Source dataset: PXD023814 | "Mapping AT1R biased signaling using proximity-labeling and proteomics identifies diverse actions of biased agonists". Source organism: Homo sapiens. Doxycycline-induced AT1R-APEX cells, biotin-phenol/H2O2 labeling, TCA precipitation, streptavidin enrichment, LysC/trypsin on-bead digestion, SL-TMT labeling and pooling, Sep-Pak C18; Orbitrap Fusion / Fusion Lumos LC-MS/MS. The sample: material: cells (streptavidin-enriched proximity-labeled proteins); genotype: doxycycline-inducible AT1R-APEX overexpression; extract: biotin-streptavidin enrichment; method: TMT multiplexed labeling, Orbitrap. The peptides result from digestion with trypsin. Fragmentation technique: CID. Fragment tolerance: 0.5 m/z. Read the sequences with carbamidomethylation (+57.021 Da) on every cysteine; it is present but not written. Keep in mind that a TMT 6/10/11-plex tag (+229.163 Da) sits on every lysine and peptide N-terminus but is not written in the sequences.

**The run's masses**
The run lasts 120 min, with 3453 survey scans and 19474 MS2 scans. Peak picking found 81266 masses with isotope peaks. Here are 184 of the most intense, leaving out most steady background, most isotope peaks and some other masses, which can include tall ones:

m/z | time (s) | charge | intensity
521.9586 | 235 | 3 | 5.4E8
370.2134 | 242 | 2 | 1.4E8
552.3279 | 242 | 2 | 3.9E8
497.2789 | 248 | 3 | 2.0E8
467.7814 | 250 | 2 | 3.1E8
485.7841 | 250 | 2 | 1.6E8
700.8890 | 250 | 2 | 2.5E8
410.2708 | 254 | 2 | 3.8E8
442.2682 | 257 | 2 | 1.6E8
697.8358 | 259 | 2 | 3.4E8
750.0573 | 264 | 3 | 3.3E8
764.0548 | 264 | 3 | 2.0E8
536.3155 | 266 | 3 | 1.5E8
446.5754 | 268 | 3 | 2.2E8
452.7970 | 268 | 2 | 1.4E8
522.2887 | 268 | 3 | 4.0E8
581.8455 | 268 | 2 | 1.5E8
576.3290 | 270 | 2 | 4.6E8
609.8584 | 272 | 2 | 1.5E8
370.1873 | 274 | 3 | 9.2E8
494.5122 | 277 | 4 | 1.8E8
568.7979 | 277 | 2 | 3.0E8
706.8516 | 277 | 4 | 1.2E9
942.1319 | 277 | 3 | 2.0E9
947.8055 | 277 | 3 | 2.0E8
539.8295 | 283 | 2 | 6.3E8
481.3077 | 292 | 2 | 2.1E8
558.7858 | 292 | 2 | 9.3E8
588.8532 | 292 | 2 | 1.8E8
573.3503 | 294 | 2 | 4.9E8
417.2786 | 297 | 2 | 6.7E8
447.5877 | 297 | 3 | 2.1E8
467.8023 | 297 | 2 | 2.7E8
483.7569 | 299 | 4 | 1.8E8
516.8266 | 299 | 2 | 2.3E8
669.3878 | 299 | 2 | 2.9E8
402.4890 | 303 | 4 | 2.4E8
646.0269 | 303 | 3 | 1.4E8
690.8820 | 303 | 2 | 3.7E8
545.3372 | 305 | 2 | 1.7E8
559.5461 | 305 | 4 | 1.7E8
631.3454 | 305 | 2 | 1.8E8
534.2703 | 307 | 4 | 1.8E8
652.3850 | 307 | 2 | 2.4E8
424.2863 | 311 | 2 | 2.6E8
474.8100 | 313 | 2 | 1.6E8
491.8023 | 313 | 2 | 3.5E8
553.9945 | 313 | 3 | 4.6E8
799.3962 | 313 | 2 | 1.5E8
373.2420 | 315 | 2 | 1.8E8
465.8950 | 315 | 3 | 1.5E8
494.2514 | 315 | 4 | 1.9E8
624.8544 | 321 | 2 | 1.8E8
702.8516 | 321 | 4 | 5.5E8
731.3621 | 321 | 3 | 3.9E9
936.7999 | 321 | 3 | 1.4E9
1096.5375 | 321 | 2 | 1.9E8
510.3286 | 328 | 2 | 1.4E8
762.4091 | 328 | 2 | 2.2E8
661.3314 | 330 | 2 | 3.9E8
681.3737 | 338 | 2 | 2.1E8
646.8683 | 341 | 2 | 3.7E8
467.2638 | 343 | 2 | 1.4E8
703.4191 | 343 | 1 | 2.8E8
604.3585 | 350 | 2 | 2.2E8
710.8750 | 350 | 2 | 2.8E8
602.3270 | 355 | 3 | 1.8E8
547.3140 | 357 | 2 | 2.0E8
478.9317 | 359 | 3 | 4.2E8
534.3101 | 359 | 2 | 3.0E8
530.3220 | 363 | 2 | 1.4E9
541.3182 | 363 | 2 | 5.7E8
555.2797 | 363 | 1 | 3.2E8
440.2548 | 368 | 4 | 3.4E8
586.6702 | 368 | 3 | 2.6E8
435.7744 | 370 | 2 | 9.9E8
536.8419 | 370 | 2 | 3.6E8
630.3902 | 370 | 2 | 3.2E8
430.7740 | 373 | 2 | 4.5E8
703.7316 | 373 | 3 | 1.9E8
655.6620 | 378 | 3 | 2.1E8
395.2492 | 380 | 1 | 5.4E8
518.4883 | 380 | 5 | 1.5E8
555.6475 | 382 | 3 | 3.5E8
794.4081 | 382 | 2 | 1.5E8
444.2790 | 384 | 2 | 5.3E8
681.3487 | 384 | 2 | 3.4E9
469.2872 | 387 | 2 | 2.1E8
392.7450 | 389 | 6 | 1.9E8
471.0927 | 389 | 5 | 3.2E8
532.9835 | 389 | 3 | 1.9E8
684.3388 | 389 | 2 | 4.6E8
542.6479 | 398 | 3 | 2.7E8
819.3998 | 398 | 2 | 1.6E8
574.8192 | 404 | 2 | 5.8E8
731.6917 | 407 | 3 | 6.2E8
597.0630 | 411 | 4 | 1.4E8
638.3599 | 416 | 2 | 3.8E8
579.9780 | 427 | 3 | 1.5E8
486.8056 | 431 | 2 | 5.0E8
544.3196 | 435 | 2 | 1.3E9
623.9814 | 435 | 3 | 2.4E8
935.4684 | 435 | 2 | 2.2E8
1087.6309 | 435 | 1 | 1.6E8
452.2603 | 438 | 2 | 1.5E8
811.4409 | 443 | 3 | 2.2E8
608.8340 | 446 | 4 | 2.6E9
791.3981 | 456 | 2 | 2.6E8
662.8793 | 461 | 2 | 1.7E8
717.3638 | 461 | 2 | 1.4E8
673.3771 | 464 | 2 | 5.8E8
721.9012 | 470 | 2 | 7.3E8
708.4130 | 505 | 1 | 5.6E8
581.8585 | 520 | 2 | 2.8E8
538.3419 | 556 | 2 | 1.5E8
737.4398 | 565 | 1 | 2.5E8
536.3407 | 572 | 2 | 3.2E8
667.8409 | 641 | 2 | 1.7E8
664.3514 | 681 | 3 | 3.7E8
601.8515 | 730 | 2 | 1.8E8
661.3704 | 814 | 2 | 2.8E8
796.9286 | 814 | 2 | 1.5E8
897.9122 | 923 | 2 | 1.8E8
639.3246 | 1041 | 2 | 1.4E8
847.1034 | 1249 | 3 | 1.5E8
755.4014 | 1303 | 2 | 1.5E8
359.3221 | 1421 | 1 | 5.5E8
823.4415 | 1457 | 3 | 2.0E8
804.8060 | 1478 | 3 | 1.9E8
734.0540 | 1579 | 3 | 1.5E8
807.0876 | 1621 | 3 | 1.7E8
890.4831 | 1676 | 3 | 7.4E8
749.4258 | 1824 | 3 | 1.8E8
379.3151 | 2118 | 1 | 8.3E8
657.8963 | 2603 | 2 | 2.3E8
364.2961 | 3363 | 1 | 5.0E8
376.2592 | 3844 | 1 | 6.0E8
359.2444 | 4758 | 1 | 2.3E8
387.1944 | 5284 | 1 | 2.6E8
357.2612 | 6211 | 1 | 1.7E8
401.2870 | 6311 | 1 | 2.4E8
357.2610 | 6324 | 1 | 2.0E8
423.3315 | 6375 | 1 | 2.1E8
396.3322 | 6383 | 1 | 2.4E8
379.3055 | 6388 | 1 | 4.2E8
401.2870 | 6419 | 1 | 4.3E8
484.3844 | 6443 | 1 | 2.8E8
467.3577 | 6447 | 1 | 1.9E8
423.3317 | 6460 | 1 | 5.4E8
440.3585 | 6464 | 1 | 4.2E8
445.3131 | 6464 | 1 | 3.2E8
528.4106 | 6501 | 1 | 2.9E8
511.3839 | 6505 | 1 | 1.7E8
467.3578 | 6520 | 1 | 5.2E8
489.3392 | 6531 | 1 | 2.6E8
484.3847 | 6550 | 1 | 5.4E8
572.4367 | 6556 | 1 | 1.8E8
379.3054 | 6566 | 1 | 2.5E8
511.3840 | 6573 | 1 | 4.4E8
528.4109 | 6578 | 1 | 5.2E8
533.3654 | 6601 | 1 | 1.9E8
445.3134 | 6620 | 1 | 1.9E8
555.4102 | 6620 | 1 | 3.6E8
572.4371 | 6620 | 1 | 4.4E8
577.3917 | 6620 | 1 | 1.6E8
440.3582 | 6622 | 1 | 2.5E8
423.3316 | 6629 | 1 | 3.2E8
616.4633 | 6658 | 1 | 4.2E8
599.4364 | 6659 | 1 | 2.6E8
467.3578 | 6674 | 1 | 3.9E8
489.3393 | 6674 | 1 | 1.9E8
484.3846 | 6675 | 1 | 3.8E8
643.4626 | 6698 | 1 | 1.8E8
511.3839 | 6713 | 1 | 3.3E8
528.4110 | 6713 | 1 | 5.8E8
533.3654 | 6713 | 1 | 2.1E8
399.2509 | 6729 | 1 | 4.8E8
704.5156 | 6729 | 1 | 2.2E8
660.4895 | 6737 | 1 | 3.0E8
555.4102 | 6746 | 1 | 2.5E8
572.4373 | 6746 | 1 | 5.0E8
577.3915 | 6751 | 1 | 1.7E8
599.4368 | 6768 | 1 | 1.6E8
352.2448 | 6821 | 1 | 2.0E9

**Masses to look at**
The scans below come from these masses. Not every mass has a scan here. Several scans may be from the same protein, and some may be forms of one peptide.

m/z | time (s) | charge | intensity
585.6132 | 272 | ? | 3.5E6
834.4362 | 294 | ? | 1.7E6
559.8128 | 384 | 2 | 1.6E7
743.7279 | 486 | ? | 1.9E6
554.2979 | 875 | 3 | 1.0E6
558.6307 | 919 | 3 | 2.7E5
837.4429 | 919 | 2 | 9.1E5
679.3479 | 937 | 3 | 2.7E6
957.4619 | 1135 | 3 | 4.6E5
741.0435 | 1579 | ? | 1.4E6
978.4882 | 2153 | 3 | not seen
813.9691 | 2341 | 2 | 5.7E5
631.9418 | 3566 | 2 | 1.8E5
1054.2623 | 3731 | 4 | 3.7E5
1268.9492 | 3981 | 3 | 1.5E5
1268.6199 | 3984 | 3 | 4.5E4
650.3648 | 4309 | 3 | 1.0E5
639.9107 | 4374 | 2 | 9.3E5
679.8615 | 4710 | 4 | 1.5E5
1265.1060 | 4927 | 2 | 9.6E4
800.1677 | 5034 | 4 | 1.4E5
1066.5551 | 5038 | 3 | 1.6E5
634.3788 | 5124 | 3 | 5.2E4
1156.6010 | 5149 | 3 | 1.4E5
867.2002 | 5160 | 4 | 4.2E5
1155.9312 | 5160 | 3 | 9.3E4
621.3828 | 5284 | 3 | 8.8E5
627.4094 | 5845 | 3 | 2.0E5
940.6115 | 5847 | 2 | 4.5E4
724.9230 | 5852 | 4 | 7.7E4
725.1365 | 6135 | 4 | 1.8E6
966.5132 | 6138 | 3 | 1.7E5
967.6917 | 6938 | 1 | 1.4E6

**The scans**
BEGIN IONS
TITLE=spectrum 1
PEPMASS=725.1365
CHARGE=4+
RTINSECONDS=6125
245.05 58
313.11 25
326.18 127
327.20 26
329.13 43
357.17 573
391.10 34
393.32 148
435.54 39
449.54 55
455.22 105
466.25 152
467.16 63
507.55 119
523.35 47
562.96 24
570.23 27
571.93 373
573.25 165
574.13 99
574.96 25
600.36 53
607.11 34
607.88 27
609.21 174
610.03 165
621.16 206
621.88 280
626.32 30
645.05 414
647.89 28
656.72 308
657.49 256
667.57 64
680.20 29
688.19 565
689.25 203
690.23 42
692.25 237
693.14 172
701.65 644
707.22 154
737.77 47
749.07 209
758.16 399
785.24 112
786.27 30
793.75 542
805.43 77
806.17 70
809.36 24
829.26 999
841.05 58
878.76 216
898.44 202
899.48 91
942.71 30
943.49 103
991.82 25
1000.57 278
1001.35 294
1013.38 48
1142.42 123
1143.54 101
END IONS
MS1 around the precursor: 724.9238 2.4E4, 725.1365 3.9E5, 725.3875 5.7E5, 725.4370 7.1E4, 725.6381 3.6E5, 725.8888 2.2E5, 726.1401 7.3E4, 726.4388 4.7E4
Annotated peaks: 329.13 -> y3 +PGR; 466.25 -> y4 +H; 680.20 -> y6 +VD; 609.21 -> y11++; 645.05 -> y12++ +A; 701.65 -> y13++ +I; 758.16 -> y14++ +L; 793.75 -> y15++ +A; 829.26 -> y16++ +A; 878.76 -> y17++ +V; 943.49 -> y18++ +E; 1000.57 -> y19++ +D; 573.25 -> b3 +ETL; 688.19 -> b4 +D; 785.24 -> b5 +P; 393.32 -> b5++; 898.44 -> b6 +I; 1013.38 -> b7 +D; 1142.42 -> b8 +E; 571.93 -> b8++; 805.43 -> b13++; 749.07 -> b12++ or y14-H2O++; 467.16 -> y4 M+1; 689.25 -> b4 M+1; 786.27 -> b5 M+1; 899.48 -> b6 M+1; 1143.54 -> b8 M+1
Likeliest peptide: ETLDPIDEVAALIAATIHDVDHPGR
Conf.: near certain

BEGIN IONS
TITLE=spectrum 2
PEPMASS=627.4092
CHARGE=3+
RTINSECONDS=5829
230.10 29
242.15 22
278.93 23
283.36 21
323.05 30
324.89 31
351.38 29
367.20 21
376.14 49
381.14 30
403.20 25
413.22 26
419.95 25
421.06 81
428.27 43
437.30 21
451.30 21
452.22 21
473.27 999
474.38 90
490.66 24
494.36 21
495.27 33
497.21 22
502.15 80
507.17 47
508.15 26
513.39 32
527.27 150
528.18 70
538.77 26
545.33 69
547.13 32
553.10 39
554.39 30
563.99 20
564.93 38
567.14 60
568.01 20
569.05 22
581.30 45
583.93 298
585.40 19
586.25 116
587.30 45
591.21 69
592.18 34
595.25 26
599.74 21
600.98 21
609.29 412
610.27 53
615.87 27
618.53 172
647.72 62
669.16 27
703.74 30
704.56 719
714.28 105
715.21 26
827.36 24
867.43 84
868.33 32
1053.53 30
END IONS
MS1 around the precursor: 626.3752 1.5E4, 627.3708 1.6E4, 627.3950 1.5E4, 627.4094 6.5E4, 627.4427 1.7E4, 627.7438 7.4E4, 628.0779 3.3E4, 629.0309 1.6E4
Annotated peaks: 376.14 -> y1 +K; 473.27 -> y2 +P; 586.25 -> y3 +L; 714.28 -> y4 +Q; 827.36 -> y5 +L; 507.17 -> y6++ +W; 527.27 -> b3 +ILA; 867.43 -> b6 +VLQ; 1053.53 -> b7 +W; 583.93 -> b8++ +L; 704.56 -> b10++ +QL; 609.29 -> b4-NH3; 428.27 -> a2; 474.38 -> y2 M+1; 528.18 -> b3 M+1; 587.30 -> y3 M+1; 610.27 -> b4-NH3 M+1; 715.21 -> y4 M+1; 868.33 -> b6 M+1
Likeliest peptide: ILAVLQWLQLPK
Conf.: near certain

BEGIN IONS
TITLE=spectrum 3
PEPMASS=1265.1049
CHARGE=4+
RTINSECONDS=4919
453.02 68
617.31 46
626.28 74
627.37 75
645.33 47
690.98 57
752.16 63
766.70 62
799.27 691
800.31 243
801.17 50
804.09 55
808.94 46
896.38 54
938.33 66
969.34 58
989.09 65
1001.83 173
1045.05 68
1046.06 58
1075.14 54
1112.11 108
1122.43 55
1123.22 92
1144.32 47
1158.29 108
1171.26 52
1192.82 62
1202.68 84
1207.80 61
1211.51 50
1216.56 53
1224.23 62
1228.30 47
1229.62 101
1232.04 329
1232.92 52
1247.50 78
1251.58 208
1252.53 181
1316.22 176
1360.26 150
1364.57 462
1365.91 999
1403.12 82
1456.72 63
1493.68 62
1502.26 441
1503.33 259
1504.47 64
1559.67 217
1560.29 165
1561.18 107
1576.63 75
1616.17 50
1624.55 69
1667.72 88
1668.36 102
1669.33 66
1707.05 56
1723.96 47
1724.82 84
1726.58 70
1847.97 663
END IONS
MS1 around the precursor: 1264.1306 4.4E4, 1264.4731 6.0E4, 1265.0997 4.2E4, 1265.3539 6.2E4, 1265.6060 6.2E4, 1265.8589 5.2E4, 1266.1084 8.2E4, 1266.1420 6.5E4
Annotated peaks: none made
Likeliest peptide: not identified

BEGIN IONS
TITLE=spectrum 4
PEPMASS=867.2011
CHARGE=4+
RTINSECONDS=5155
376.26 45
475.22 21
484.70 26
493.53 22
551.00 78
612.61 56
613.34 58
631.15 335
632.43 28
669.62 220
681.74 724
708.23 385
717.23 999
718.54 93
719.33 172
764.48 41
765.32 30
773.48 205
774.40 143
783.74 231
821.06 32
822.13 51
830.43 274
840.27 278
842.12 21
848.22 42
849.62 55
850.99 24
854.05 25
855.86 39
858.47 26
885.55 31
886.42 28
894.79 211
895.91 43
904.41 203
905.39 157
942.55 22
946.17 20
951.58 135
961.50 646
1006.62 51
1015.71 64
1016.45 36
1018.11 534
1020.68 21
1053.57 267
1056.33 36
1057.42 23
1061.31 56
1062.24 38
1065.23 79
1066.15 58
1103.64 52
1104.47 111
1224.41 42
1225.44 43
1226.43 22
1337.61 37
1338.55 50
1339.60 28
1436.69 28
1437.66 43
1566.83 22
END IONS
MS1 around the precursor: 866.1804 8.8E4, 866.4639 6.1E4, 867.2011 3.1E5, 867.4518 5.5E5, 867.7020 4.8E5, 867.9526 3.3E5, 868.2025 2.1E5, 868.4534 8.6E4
Annotated peaks: 475.22 -> y2 +VK; 493.53 -> y6++; 551.00 -> y7++ +D; 631.15 -> y8++ +C; 681.74 -> y9++ +T; 717.23 -> y10++ +A; 773.48 -> y11++ +L; 894.79 -> y13++ +EI; 1015.71 -> y15++ +EI; 1065.23 -> y16++ +V; 1061.31 -> b7; 1224.41 -> b8 +Y; 1337.61 -> b9 +I; 669.62 -> b9++; 1436.69 -> b10 +V; 719.33 -> b10++; 840.27 -> b12++ +EI; 904.41 -> b13++ +E; 1103.64 -> b17++; 830.43 -> y12++ or y5-H2O; 1062.24 -> b7 M+1
Likeliest peptide: SEEELEDYIVEIEILATCDHPYIVK
Conf.: near certain

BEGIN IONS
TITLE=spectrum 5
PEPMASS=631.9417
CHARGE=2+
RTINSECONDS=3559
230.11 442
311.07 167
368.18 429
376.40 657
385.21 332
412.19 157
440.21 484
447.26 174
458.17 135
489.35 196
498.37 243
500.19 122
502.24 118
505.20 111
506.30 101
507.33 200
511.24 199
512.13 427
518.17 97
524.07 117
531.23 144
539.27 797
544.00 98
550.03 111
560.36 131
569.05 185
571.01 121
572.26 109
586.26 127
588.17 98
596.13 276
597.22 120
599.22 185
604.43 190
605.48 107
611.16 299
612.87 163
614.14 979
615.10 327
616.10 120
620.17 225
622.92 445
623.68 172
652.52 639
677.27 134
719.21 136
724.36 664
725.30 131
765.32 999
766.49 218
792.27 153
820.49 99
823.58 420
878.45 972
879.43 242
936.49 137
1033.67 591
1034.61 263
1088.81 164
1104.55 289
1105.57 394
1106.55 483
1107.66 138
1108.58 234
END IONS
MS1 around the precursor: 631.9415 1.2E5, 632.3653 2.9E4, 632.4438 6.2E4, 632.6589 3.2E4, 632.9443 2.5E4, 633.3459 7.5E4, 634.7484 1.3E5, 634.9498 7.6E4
Annotated peaks: 385.21 -> y3 +PLR; 498.37 -> y4 +I; 611.16 -> y5 +L; 724.36 -> y6 +L; 823.58 -> y7 +V; 936.49 -> y8 +L; 440.21 -> b2 +PL; 539.27 -> b3 +V; 652.52 -> b4 +L; 765.32 -> b5 +L; 878.45 -> b6 +I; 1088.81 -> b8 +PL; 511.24 -> a3; 412.19 -> a2 or y7++; 622.92 -> precursor-H2O++; 725.30 -> y6 M+1; 766.49 -> b5 M+1; 879.43 -> b6 M+1
Likeliest peptide: PLVLLIPLR
Conf.: near certain

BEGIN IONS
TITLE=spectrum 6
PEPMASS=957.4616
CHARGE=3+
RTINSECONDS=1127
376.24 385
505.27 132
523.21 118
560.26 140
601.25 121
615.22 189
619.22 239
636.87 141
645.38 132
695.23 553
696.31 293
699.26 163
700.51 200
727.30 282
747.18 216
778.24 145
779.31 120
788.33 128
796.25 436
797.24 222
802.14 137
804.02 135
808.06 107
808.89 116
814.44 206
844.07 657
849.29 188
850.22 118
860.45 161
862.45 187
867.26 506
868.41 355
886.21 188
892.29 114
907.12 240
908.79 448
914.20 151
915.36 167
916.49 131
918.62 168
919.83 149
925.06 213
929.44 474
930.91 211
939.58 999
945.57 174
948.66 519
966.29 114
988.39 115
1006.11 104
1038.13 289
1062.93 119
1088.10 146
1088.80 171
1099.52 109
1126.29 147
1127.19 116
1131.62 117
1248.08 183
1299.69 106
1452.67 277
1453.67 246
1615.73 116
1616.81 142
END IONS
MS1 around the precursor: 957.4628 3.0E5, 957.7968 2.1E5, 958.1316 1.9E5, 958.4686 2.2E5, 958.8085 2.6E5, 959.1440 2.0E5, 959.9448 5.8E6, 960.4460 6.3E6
Annotated peaks: 376.24 -> y1 +K; 505.27 -> y2 +E; 619.22 -> y3 +N; 747.18 -> y4 +Q; 860.45 -> y5 +L; 988.39 -> y6 +Q; 788.33 -> b5; 948.66 -> b6 +C; 1006.11 -> b15++; 1062.93 -> b16++ +L; 1126.29 -> b17++ +Q; 1248.08 -> b19++ +NE; 601.25 -> y3-H2O; 1099.52 -> y7-NH3
Likeliest peptide: DMLAQCESNM[Oxidation]SELQQLQNEK
Conf.: likely
Competing matches: DM[Oxidation]LAQCESNMSELQQLQNEK (long shot)

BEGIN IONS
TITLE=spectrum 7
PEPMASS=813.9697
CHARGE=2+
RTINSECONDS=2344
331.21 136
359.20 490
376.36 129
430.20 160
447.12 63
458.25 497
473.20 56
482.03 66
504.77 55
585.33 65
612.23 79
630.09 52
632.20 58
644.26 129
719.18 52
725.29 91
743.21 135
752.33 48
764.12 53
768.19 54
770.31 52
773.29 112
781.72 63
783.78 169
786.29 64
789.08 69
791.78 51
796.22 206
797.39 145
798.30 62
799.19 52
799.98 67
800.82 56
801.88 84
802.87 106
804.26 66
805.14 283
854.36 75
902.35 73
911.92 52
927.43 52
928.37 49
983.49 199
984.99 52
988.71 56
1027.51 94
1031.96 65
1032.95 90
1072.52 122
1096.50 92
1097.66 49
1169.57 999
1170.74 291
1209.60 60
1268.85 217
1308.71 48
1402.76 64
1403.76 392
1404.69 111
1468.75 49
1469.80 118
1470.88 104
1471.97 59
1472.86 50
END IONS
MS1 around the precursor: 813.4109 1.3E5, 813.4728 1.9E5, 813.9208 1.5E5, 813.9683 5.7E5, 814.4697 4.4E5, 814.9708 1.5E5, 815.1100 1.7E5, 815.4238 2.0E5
Annotated peaks: 644.26 -> y6; 773.29 -> y7 +E; 902.35 -> y8 +E; 1072.52 -> y10 +GI; 1169.57 -> y11 +P; 585.33 -> y11++; 1268.85 -> y12 +V; 359.20 -> b1 +E; 458.25 -> b2 +V; 612.23 -> b4 +PG; 725.29 -> b5 +I; 854.36 -> b6 +E; 983.49 -> b7 +E; 1096.50 -> b8 +L; 1209.60 -> b9 +L; 1308.71 -> b10 +V; 331.21 -> a1; 430.20 -> a2; 805.14 -> precursor-H2O++; 1097.66 -> b8 M+1; 1170.74 -> y11 M+1
Likeliest peptide: EVPGIEELLVSGR
Conf.: near certain

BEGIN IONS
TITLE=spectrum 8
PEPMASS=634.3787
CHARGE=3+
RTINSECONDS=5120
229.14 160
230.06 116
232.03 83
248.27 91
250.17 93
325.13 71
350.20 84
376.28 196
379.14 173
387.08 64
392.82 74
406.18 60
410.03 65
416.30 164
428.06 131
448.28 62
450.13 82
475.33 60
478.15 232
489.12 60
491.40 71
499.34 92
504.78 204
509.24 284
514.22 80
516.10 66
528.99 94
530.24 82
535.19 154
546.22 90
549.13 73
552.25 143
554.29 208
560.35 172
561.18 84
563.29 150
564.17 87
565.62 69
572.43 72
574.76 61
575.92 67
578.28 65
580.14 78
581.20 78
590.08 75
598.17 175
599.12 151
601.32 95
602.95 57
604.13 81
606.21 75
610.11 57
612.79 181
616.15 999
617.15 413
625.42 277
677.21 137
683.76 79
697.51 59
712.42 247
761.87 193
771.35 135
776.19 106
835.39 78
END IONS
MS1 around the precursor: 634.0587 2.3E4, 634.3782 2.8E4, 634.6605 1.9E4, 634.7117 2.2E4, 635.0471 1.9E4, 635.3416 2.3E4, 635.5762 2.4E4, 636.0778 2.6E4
Annotated peaks: 232.03 -> y2 +GR; 379.14 -> y3 +F; 478.15 -> y4 +V; 549.13 -> y5 +A; 677.21 -> y6 +Q; 776.19 -> y7 +V; 565.62 -> y11++; 448.28 -> b2 +AF; 771.35 -> b5 +IPL; 563.29 -> b9++; 612.79 -> b10++ +V; 712.42 -> b12++ +QA; 761.87 -> b13++ +V; 835.39 -> b14++ +F; 504.78 -> b8-H2O++; 554.29 -> b9-H2O++
Likeliest peptide: AFIPLPSAVVQAVFGR
Conf.: very likely

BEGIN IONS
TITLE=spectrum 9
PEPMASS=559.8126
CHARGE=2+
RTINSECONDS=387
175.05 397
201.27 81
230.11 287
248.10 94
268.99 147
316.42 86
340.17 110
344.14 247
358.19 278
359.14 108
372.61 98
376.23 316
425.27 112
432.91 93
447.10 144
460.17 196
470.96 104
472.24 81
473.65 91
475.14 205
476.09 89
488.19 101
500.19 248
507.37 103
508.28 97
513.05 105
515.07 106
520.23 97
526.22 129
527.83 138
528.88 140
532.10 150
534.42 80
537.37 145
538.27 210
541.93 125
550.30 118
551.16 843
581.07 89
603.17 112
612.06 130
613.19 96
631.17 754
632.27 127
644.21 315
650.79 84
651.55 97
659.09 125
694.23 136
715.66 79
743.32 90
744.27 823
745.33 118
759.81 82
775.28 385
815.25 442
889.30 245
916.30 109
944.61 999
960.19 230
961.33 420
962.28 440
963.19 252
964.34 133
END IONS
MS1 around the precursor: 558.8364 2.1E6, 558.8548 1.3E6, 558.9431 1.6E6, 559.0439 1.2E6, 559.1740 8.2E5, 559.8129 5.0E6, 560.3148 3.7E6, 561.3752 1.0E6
Annotated peaks: 175.05 -> y1 +R; 488.19 -> y4 +IAE; 644.21 -> y6 +GV; 775.28 -> y7 +M; 344.14 -> b1 +N; 475.14 -> b2 +M; 532.10 -> b3 +G; 631.17 -> b4 +V; 744.27 -> b5 +I; 815.25 -> b6 +A; 515.07 -> b3-NH3; 447.10 -> a2; 551.16 -> precursor-H2O++; 476.09 -> b2 M+1; 632.27 -> b4 M+1; 745.33 -> b5 M+1
Likeliest peptide: NMGVIAER
Conf.: near certain

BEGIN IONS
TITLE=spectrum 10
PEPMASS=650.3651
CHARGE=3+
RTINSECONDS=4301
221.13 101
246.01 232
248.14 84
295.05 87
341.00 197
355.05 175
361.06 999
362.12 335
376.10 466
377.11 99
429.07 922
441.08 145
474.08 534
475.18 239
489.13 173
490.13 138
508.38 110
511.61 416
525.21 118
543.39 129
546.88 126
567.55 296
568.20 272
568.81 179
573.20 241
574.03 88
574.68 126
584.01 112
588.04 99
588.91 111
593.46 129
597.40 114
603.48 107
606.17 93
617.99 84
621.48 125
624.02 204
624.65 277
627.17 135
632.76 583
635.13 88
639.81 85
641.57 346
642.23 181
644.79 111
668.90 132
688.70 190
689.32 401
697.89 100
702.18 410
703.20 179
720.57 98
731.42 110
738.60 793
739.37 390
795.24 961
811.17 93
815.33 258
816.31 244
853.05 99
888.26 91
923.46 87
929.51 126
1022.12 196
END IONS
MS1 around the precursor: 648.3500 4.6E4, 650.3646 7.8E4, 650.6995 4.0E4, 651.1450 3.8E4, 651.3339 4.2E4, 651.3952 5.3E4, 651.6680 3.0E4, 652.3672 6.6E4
Annotated peaks: 246.01 -> y2 +AR; 361.06 -> y3 +D; 474.08 -> y4 +L; 573.20 -> y5 +V; 702.18 -> y6 +E; 815.33 -> y7 +L; 511.61 -> b7++; 568.20 -> b8++ +I; 689.32 -> b10++ +LE; 738.60 -> b11++ +V; 795.24 -> b12++ +L; 362.12 -> y3 M+1; 574.03 -> y5 M+1; 703.20 -> y6 M+1
Likeliest peptide: VVEYSDVILEVLDAR
Conf.: near certain

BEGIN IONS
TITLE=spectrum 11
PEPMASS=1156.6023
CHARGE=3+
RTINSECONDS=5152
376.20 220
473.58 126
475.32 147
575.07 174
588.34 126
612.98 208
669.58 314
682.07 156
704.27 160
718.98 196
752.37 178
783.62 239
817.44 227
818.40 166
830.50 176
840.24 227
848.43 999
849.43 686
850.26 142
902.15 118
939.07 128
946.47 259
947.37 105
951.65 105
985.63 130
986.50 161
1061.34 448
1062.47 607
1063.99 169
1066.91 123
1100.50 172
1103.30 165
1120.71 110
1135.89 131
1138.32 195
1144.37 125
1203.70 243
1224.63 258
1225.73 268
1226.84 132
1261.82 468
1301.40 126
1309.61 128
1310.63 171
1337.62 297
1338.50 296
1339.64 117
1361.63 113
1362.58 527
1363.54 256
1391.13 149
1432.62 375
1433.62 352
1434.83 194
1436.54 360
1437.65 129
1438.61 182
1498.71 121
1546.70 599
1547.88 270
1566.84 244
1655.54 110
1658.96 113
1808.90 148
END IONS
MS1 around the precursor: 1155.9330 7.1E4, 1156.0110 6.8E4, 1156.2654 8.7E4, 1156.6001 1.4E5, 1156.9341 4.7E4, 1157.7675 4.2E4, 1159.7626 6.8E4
Annotated peaks: 376.20 -> y1 +K; 475.32 -> y2 +V; 588.34 -> y3 +I; 848.43 -> y5 +PY; 985.63 -> y6 +H; 1100.50 -> y7 +D; 1361.63 -> y9 +TC; 1432.62 -> y10 +A; 1658.96 -> y12 +IL; 575.07 -> b3 +SEE; 704.27 -> b4 +E; 817.44 -> b5 +L; 946.47 -> b6 +E; 1061.34 -> b7 +D; 1224.63 -> b8 +Y; 1337.62 -> b9 +I; 669.58 -> b9++; 1436.54 -> b10 +V; 718.98 -> b10++; 840.24 -> b12++ +EI; 1309.61 -> b20++ or a9; 849.43 -> y5 M+1; 947.37 -> b6 M+1; 1338.50 -> b9 M+1; 1433.62 -> y10 M+1; 1437.65 -> b10 M+1
Likeliest peptide: SEEELEDYIVEIEILATCDHPYIVK with an M+2 precursor
Conf.: near certain

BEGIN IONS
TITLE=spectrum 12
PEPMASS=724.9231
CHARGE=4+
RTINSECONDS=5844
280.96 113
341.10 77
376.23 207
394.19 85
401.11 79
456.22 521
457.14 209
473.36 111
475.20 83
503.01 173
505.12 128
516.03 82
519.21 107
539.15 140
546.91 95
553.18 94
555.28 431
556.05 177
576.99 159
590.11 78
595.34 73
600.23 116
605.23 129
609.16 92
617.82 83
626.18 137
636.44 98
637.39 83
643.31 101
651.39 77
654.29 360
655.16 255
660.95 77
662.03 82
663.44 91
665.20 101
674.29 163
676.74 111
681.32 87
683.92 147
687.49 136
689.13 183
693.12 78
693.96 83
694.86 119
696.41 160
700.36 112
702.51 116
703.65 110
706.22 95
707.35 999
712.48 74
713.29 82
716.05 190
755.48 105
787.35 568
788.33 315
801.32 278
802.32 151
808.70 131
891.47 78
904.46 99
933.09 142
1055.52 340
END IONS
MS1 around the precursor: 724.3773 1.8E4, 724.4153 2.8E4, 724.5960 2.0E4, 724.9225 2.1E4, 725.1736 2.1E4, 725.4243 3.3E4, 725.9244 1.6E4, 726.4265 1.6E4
Annotated peaks: 555.28 -> y5; 654.29 -> y6 +V; 801.32 -> y7 +F; 401.11 -> y7++; 694.86 -> y12++; 674.29 -> b4; 787.35 -> b5 +L; 341.10 -> y3-H2O; 696.41 -> b12-H2O++; 456.22 -> y4 or b2; 1055.52 -> b8 or y20++; 788.33 -> b5 M+1; 802.32 -> y7 M+1
Likeliest peptide: IIFALPGNPVSAVVTCNLFVVPALR
Conf.: very likely

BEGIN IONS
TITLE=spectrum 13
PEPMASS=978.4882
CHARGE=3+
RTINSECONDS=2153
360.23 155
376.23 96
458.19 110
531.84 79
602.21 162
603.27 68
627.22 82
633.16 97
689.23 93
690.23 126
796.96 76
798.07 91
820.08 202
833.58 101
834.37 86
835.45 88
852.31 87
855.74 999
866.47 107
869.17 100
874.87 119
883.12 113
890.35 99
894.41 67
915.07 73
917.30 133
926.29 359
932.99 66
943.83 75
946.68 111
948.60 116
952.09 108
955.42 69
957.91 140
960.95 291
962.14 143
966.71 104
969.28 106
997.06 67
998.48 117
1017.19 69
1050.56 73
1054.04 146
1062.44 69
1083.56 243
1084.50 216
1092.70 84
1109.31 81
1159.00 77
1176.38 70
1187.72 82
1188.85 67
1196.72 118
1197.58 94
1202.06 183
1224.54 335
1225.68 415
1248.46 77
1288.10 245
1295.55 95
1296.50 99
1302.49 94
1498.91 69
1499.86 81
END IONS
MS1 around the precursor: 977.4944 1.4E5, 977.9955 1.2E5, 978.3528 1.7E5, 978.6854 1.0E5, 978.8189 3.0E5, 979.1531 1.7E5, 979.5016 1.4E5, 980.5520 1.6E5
Annotated peaks: 360.23 -> y3 +GQR; 1083.56 -> y9; 1295.55 -> y11 +PD; 855.74 -> y13++ +GK; 1302.49 -> y20++; 833.58 -> b5; 1224.54 -> b8 +EFN[Deamidated]; 820.08 -> b10++ +GK; 926.29 -> b12++ +PD; 969.28 -> b13++ +S; 1288.10 -> b18++; 458.19 -> y4-NH3; 1017.19 -> b14-H2O++
Likeliest peptide: TPEFEEFN[Deamidated]GKPDSLFFNDGQR
Conf.: near certain

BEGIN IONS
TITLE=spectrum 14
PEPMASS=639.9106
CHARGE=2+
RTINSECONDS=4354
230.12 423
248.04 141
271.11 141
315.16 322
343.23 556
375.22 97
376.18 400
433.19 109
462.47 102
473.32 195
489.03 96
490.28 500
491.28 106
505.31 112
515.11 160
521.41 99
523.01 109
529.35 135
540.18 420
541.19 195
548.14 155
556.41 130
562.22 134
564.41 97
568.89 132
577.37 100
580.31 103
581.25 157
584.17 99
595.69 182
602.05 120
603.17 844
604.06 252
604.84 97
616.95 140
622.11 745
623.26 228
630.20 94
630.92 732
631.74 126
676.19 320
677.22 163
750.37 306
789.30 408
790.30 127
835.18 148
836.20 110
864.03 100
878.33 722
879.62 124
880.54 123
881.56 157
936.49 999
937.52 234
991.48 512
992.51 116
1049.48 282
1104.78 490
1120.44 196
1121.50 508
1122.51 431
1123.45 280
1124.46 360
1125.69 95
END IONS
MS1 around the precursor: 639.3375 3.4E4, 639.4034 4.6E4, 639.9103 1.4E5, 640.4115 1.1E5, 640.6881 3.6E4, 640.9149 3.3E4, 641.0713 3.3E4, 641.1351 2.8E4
Annotated peaks: 529.35 -> y4; 676.19 -> y5 +F; 789.30 -> y6 +L; 936.49 -> y7 +F; 343.23 -> b1 +L; 490.28 -> b2 +F; 603.17 -> b3 +L; 750.37 -> b4 +F; 878.33 -> b5 +Q; 991.48 -> b6 +L; 1104.78 -> b7 +L; 271.11 -> y2-NH3; 315.16 -> a1; 630.92 -> precursor-H2O++; 491.28 -> b2 M+1; 604.06 -> b3 M+1; 677.22 -> y5 M+1; 790.30 -> y6 M+1; 937.52 -> y7 M+1; 992.51 -> b6 M+1
Likeliest peptide: LFLFQLLR
Conf.: near certain

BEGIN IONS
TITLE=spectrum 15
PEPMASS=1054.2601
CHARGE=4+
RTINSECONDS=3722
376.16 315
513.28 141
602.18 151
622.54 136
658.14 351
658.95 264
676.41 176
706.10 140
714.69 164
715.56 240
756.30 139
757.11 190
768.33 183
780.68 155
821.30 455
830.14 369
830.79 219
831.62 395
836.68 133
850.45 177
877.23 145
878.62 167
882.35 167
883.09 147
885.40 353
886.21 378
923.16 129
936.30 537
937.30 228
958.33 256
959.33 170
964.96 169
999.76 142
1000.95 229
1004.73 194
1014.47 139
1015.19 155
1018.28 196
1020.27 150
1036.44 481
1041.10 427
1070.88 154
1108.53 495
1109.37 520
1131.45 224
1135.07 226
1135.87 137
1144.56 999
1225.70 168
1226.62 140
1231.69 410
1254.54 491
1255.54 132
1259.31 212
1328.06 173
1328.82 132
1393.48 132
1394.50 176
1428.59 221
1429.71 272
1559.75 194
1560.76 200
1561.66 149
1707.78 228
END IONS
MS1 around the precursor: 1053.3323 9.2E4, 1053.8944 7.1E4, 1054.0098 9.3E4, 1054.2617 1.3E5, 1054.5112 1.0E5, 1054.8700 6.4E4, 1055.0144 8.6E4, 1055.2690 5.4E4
Annotated peaks: 376.16 -> y1 +K; 513.28 -> y2 +H; 676.41 -> y10++; 756.30 -> y11++ +C; 821.30 -> y12++ +E; 936.30 -> y14++ +TE; 1108.53 -> y17++ +TDE; 1144.56 -> y18++ +A; 1225.70 -> y19++ +Y; 1254.54 -> y20++ +G; 836.68 -> y20+++; 1328.06 -> y21++ +F; 1393.48 -> y22++ +M; 602.18 -> b3 +NEE; 830.14 -> b5 +DI; 958.33 -> b7 +GA; 1015.19 -> b8 +G; 1428.59 -> b12; 1559.75 -> b13 +M; 999.76 -> b17++; 1135.07 -> y18-H2O++; 1041.10 -> b18-H2O++; 885.40 -> y21+++ or y13++; 959.33 -> b7 M+1; 1560.76 -> b13 M+1
Likeliest peptide: NEEDIGAGDQGLMFGYATDETEECMPLTIVLAHK with an M+1 precursor
Conf.: toss-up
Competing matches: N[Deamidated]EEDIGAGDQGLMFGYATDETEECMPLTIVLAHK (long shot)

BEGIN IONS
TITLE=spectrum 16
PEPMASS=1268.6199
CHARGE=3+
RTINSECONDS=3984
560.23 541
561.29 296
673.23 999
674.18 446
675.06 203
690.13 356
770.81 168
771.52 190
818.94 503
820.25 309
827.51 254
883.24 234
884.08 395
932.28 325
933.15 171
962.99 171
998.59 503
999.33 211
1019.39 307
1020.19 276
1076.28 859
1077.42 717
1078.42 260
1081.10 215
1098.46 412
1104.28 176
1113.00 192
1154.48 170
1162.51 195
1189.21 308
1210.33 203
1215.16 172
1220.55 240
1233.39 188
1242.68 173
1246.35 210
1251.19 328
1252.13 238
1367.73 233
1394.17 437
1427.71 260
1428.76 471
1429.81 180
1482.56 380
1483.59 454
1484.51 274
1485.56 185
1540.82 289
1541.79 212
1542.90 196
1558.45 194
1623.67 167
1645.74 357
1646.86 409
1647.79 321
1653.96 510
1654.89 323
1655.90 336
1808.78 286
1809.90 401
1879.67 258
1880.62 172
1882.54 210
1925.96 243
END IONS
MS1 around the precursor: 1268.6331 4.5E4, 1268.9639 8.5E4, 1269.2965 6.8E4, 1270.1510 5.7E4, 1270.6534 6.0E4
Annotated peaks: 690.13 -> y5; 818.94 -> y6 +E; 932.28 -> y7 +L; 1019.39 -> y8 +S; 1076.28 -> y9 +G; 1482.56 -> y12 +DYQ; 1645.74 -> y13 +Y; 1879.67 -> y15 +AY; 1189.21 -> y20++; 560.23 -> b3 +CGI; 673.23 -> b4 +L; 883.24 -> b6 +PI; 1098.46 -> b8 +SQ; 1427.71 -> b11 +ESL; 1540.82 -> b12 +L; 770.81 -> b12++; 1653.96 -> b13 +L; 827.51 -> b13++; 962.99 -> b16++ +GDV; 998.59 -> b17++ +A; 1808.78 -> y14 or b15-NH3; 674.18 -> b4 M+1; 933.15 -> y7 M+1; 1077.42 -> y9 M+1; 1541.79 -> b12 M+1; 1646.86 -> y13 M+1; 1654.89 -> b13 M+1; 1880.62 -> y15 M+1
Likeliest peptide: CGILPISQESLLLGDVAYYDYQGSLEEQEER
Conf.: near certain

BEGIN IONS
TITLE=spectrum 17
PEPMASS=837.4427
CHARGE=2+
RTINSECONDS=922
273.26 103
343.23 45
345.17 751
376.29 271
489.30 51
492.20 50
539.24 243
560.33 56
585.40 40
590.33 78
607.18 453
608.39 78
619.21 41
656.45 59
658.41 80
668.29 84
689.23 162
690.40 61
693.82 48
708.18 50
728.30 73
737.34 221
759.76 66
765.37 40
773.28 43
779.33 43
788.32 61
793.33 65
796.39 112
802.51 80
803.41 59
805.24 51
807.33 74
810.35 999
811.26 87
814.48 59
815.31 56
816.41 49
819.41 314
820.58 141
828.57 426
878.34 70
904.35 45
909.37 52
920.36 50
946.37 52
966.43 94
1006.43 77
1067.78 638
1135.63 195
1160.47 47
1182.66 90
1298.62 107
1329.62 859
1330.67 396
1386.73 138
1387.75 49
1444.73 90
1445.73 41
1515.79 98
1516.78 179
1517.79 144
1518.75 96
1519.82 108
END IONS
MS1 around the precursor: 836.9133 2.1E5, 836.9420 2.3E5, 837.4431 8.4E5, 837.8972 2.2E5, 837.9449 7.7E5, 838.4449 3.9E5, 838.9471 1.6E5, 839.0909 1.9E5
Annotated peaks: 376.29 -> y1 +K; 539.24 -> y2 +Y; 668.29 -> y3 +E; 796.39 -> y4 +Q; 909.37 -> y5 +L; 966.43 -> y6 +G; 1067.78 -> y7 +T; 1182.66 -> y8 +D; 1329.62 -> y9 +F; 345.17 -> b1 +N[Deamidated]; 492.20 -> b2 +F; 607.18 -> b3 +D; 708.18 -> b4 +T; 765.37 -> b5 +G; 878.34 -> b6 +L; 1006.43 -> b7 +Q; 1135.63 -> b8 +E; 1298.62 -> b9 +Y; 779.33 -> y4-NH3; 590.33 -> b3-NH3; 737.34 -> a5; 828.57 -> precursor-H2O++; 1330.67 -> y9 M+1
Likeliest peptide: N[Deamidated]FDTGLQEYK
Conf.: near certain

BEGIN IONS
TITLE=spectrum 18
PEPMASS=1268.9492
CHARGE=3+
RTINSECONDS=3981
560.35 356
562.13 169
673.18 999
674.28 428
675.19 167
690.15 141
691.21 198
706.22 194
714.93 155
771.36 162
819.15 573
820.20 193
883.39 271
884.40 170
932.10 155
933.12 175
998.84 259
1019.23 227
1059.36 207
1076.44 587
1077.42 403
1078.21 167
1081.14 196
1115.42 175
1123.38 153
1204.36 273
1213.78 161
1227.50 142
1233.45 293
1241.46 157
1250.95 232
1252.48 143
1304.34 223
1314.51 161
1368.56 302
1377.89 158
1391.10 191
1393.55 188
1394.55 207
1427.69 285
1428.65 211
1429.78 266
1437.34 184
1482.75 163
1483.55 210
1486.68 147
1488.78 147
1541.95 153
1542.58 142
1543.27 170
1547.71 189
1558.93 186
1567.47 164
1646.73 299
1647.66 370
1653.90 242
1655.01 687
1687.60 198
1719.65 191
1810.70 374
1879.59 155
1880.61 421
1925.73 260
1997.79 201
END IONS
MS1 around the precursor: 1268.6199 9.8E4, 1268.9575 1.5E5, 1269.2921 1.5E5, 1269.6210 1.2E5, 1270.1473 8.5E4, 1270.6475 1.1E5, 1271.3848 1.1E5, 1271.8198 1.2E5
Annotated peaks: 562.13 -> y4; 691.21 -> y5 +E; 933.12 -> y7 +LE; 1368.56 -> y11; 1483.55 -> y12 +D; 1646.73 -> y13 +Y; 1880.61 -> y15 +AY; 1076.44 -> y18++ +GDV; 560.35 -> b3 +CGI; 883.39 -> b6 +LPI; 1227.50 -> b9 +SQE; 1314.51 -> b10 +S; 1427.69 -> b11 +L; 1653.90 -> b13 +LL; 998.84 -> b17++; 1393.55 -> b23++; 1059.36 -> y9-H2O; 673.18 -> b4 or y5-H2O; 884.40 -> b6 M+1; 1428.65 -> b11 M+1; 1647.66 -> y13 M+1
Likeliest peptide: CGILPISQESLLLGDVAYYDYQGSLEEQ[Deamidated]EER
Conf.: toss-up
Competing matches: CGILPISQESLLLGDVAYYDYQ[Deamidated]GSLEEQEER (long shot); CGILPISQ[Deamidated]ESLLLGDVAYYDYQGSLEEQEER (long shot)

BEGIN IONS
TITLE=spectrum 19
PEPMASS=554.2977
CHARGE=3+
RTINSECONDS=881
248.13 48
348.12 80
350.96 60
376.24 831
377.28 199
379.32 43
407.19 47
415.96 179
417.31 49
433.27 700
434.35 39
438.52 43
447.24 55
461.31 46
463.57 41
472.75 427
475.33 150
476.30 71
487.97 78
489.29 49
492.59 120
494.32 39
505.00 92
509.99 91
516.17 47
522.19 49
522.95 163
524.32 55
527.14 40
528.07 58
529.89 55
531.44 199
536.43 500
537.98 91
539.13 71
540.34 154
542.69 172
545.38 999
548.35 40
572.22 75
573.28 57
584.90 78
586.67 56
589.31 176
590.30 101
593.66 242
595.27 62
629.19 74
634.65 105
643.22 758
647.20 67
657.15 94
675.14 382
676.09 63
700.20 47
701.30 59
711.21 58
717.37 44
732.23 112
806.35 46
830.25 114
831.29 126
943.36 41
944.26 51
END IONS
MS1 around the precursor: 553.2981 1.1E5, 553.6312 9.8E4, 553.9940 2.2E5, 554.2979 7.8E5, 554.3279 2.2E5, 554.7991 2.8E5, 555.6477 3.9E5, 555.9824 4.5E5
Annotated peaks: 475.33 -> y3 +HYR; 472.75 -> y7++; 593.66 -> y9++ +LQ; 643.22 -> y10++ +V; 589.31 -> b3 +M[Oxidation]VL; 717.37 -> b4 +Q
Likeliest peptide: M[Oxidation]VLQPSERHYR
Conf.: very likely

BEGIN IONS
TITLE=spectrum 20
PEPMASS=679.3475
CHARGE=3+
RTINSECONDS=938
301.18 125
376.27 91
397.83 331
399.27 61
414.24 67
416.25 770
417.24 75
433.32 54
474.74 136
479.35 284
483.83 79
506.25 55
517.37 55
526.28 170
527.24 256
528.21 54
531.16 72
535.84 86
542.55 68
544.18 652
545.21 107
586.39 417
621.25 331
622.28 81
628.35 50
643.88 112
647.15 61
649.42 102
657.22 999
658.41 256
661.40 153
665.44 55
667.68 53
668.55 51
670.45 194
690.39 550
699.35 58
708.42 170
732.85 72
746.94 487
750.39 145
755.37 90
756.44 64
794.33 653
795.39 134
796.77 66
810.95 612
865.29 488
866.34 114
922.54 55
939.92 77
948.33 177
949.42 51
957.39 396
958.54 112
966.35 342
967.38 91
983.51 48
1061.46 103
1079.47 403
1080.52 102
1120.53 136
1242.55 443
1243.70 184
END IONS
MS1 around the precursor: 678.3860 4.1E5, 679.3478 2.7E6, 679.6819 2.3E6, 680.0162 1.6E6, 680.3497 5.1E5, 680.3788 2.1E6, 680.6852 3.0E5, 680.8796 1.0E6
Annotated peaks: 416.25 -> y4; 544.18 -> y5 +Q; 657.22 -> y6 +L; 794.33 -> y7 +H; 397.83 -> y7++; 957.39 -> y8 +Y; 479.35 -> y8++; 535.84 -> y9++ +I; 586.39 -> y10++ +T; 643.88 -> y11++ +D; 708.42 -> y12++ +E; 506.25 -> b2 +YL; 621.25 -> b3 +D; 750.39 -> b4 +E; 865.29 -> b5 +D; 966.35 -> b6 +T; 1079.47 -> b7 +I; 1242.55 -> b8 +Y; 690.39 -> b9++ +H; 746.94 -> b10++ +L; 810.95 -> b11++ +Q; 526.28 -> y5-H2O; 699.35 -> y12-H2O++; 948.33 -> b6-H2O; 1061.46 -> b7-H2O; 531.16 -> b7-H2O++; 922.54 -> b14-H2O++; 417.24 -> y4 M+1; 545.21 -> y5 M+1; 622.28 -> b3 M+1; 658.41 -> y6 M+1; 795.39 -> y7 M+1; 866.34 -> b5 M+1; 949.42 -> b6-H2O M+1; 958.54 -> y8 M+1; 967.38 -> b6 M+1; 1080.52 -> b7 M+1; 1243.70 -> b8 M+1
Likeliest peptide: YLDEDTIYHLQPSGR
Conf.: near certain

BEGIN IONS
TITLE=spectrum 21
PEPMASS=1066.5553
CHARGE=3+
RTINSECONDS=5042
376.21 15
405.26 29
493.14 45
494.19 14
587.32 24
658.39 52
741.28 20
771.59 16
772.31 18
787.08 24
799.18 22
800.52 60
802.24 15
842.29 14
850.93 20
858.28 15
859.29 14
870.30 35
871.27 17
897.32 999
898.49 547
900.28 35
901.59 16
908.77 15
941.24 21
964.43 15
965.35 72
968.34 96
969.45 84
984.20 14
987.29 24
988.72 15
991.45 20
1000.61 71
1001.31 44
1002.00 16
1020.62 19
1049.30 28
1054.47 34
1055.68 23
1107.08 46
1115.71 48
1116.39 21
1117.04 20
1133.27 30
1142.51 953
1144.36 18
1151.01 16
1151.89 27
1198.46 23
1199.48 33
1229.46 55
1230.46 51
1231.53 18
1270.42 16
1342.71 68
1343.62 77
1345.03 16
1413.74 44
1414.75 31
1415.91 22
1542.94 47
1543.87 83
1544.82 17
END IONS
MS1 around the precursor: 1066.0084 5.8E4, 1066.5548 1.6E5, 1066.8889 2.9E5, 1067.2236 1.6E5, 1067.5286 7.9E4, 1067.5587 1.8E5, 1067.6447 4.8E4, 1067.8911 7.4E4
Annotated peaks: 493.14 -> y4; 897.32 -> y8; 968.34 -> y9 +A; 1198.46 -> y11 +ET; 658.39 -> b4; 1116.39 -> b8; 1229.46 -> b9 +I; 1342.71 -> b10 +L; 1413.74 -> b11 +A; 1542.94 -> b12 +E; 850.93 -> b14++ +GT; 1000.61 -> b17++ +DLA; 1115.71 -> b19++ +ET; 1199.48 -> b21++ +AP; 1142.51 -> b20-H2O++; 494.19 -> y4 M+1; 898.49 -> y8 M+1; 1230.46 -> b9 M+1; 1414.75 -> b11 M+1
Likeliest peptide: SDILSLEEILAEGTDLAETAPPPLCASR
Conf.: very likely

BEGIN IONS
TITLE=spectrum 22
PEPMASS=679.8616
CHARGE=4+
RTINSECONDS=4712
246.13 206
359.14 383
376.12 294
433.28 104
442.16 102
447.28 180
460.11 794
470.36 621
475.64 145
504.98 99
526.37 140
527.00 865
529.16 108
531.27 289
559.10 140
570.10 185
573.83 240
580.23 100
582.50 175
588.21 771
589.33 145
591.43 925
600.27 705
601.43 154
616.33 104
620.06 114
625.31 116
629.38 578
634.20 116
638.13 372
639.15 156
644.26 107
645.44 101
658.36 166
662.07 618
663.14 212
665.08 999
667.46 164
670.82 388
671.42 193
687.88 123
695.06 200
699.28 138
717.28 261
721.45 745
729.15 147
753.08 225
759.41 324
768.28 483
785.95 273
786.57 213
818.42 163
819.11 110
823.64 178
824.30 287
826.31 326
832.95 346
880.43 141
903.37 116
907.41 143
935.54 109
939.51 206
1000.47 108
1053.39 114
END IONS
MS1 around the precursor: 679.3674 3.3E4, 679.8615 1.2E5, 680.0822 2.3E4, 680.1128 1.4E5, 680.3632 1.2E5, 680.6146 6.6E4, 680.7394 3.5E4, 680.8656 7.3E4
Annotated peaks: 246.13 -> y2 +AR; 359.14 -> y3 +L; 460.11 -> y4 +T; 531.27 -> y5 +A; 588.21 -> y6 +G; 717.28 -> y7 +E; 903.37 -> y9 +GE; 573.83 -> y11++ +DQ; 638.13 -> y12++ +E; 695.06 -> y13++ +L; 768.28 -> y14++ +F; 832.95 -> y15++ +E; 529.16 -> b3 +VLS; 600.27 -> b4 +A; 826.31 -> b6 +PE; 939.51 -> b7 +L; 721.45 -> b11++; 785.95 -> b12++ +E; 907.41 -> b14++ +DQ; 1000.47 -> b16++ +GE; 699.28 -> y7-H2O; 442.16 -> b2 or y4-H2O; 589.33 -> y6 M+1; 601.43 -> b4 M+1
Likeliest peptide: VLSAPELLEFLEDQGEEGATLAR
Conf.: near certain

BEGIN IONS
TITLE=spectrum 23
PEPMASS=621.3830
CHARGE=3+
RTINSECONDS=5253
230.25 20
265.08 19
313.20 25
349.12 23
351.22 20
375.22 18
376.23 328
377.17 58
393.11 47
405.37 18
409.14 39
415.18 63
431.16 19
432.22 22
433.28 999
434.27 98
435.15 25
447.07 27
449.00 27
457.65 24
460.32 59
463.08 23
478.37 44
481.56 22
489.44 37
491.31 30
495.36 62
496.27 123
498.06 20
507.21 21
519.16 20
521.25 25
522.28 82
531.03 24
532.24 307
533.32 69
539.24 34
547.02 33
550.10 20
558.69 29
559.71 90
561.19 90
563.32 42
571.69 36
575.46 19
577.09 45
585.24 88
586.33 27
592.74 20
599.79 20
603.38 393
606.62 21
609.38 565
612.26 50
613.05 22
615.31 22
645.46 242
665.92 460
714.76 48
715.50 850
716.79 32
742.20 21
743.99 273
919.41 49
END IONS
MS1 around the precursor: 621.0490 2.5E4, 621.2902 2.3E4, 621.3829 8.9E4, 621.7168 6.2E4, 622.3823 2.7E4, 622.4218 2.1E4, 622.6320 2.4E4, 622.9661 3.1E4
Annotated peaks: 376.23 -> y1 +K; 433.28 -> y2 +G; 532.24 -> y3 +V; 645.46 -> y4 +L; 522.28 -> y8++; 919.41 -> b6; 496.27 -> b7++ +A; 559.71 -> b8++ +Q; 609.38 -> b9++ +V; 665.92 -> b10++ +L; 715.50 -> b11++ +V; 743.99 -> b12++ +G; 377.17 -> y1 M+1; 434.27 -> y2 M+1; 533.32 -> y3 M+1
Likeliest peptide: NVVMFVAQVLVGK
Conf.: near certain

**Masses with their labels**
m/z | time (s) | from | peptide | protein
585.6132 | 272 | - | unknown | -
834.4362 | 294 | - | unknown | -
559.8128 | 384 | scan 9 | NMGVIAER | ANO6
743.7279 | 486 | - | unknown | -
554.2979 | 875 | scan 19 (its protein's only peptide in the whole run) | M[Oxidation]VLQPSERHYR | PPP2R2B (rests on one peptide)
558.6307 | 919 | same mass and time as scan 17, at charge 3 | N[Deamidated]FDTGLQEYK | OCLN
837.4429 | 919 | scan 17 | N[Deamidated]FDTGLQEYK | OCLN
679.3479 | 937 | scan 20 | YLDEDTIYHLQPSGR | MAT2A
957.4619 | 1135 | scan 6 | DMLAQCESNM[Oxidation]SELQQLQNEK (site uncertain) | STK10
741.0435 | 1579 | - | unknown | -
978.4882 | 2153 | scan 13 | TPEFEEFN[Deamidated]GKPDSLFFNDGQR | ANO6
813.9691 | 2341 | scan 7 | EVPGIEELLVSGR | NCKAP5L
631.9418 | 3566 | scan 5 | PLVLLIPLR | ATG4B
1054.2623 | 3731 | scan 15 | NEEDIGAGDQGLMFGYATDETEECMPLTIVLAHK with an M+1 precursor (uncertain) | MAT2A, if the peptide is right
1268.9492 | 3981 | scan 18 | CGILPISQESLLLGDVAYYDYQGSLEEQ[Deamidated]EER (site uncertain) | ADD3
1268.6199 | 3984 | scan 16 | CGILPISQESLLLGDVAYYDYQGSLEEQEER | ADD3
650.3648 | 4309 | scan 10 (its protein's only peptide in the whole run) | VVEYSDVILEVLDAR | GNL3L (rests on one peptide)
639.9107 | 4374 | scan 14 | LFLFQLLR | CDK16 (or a close relative)
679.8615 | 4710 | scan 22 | VLSAPELLEFLEDQGEEGATLAR | PLCD3
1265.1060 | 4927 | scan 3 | unknown | -
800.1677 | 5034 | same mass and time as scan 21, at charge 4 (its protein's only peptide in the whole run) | SDILSLEEILAEGTDLAETAPPPLCASR | ABTB3 (rests on one peptide)
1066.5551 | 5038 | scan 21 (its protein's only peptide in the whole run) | SDILSLEEILAEGTDLAETAPPPLCASR | ABTB3 (rests on one peptide)
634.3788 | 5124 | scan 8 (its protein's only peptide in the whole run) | AFIPLPSAVVQAVFGR | SDR39U1 (rests on one peptide)
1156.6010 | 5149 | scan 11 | SEEELEDYIVEIEILATCDHPYIVK with an M+2 precursor | STK10
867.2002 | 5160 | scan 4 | SEEELEDYIVEIEILATCDHPYIVK | STK10
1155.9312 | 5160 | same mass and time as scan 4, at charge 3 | SEEELEDYIVEIEILATCDHPYIVK | STK10
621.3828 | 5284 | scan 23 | NVVMFVAQVLVGK | ZC3HAV1
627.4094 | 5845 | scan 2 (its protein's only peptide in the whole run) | ILAVLQWLQLPK | ENPP1 (rests on one peptide)
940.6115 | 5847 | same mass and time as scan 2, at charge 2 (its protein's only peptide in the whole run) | ILAVLQWLQLPK | ENPP1 (rests on one peptide)
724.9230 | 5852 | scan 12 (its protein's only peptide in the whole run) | IIFALPGNPVSAVVTCNLFVVPALR | GPHN (rests on one peptide)
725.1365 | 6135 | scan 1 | ETLDPIDEVAALIAATIHDVDHPGR | PDE8A
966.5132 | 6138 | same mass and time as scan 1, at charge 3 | ETLDPIDEVAALIAATIHDVDHPGR | PDE8A
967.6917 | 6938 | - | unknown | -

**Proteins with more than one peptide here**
- Scans 4, 6 and 11: 2 peptides of Serine/threonine-protein kinase 10 (STK10, O94804). These scans cover residues 71-95 and 868-887 of its 968 residues.
- Scans 9 and 13: 2 peptides of Anoctamin-6 (ANO6, Q4KMQ2). These scans cover residues 47-67 and 889-896 of its 910 residues.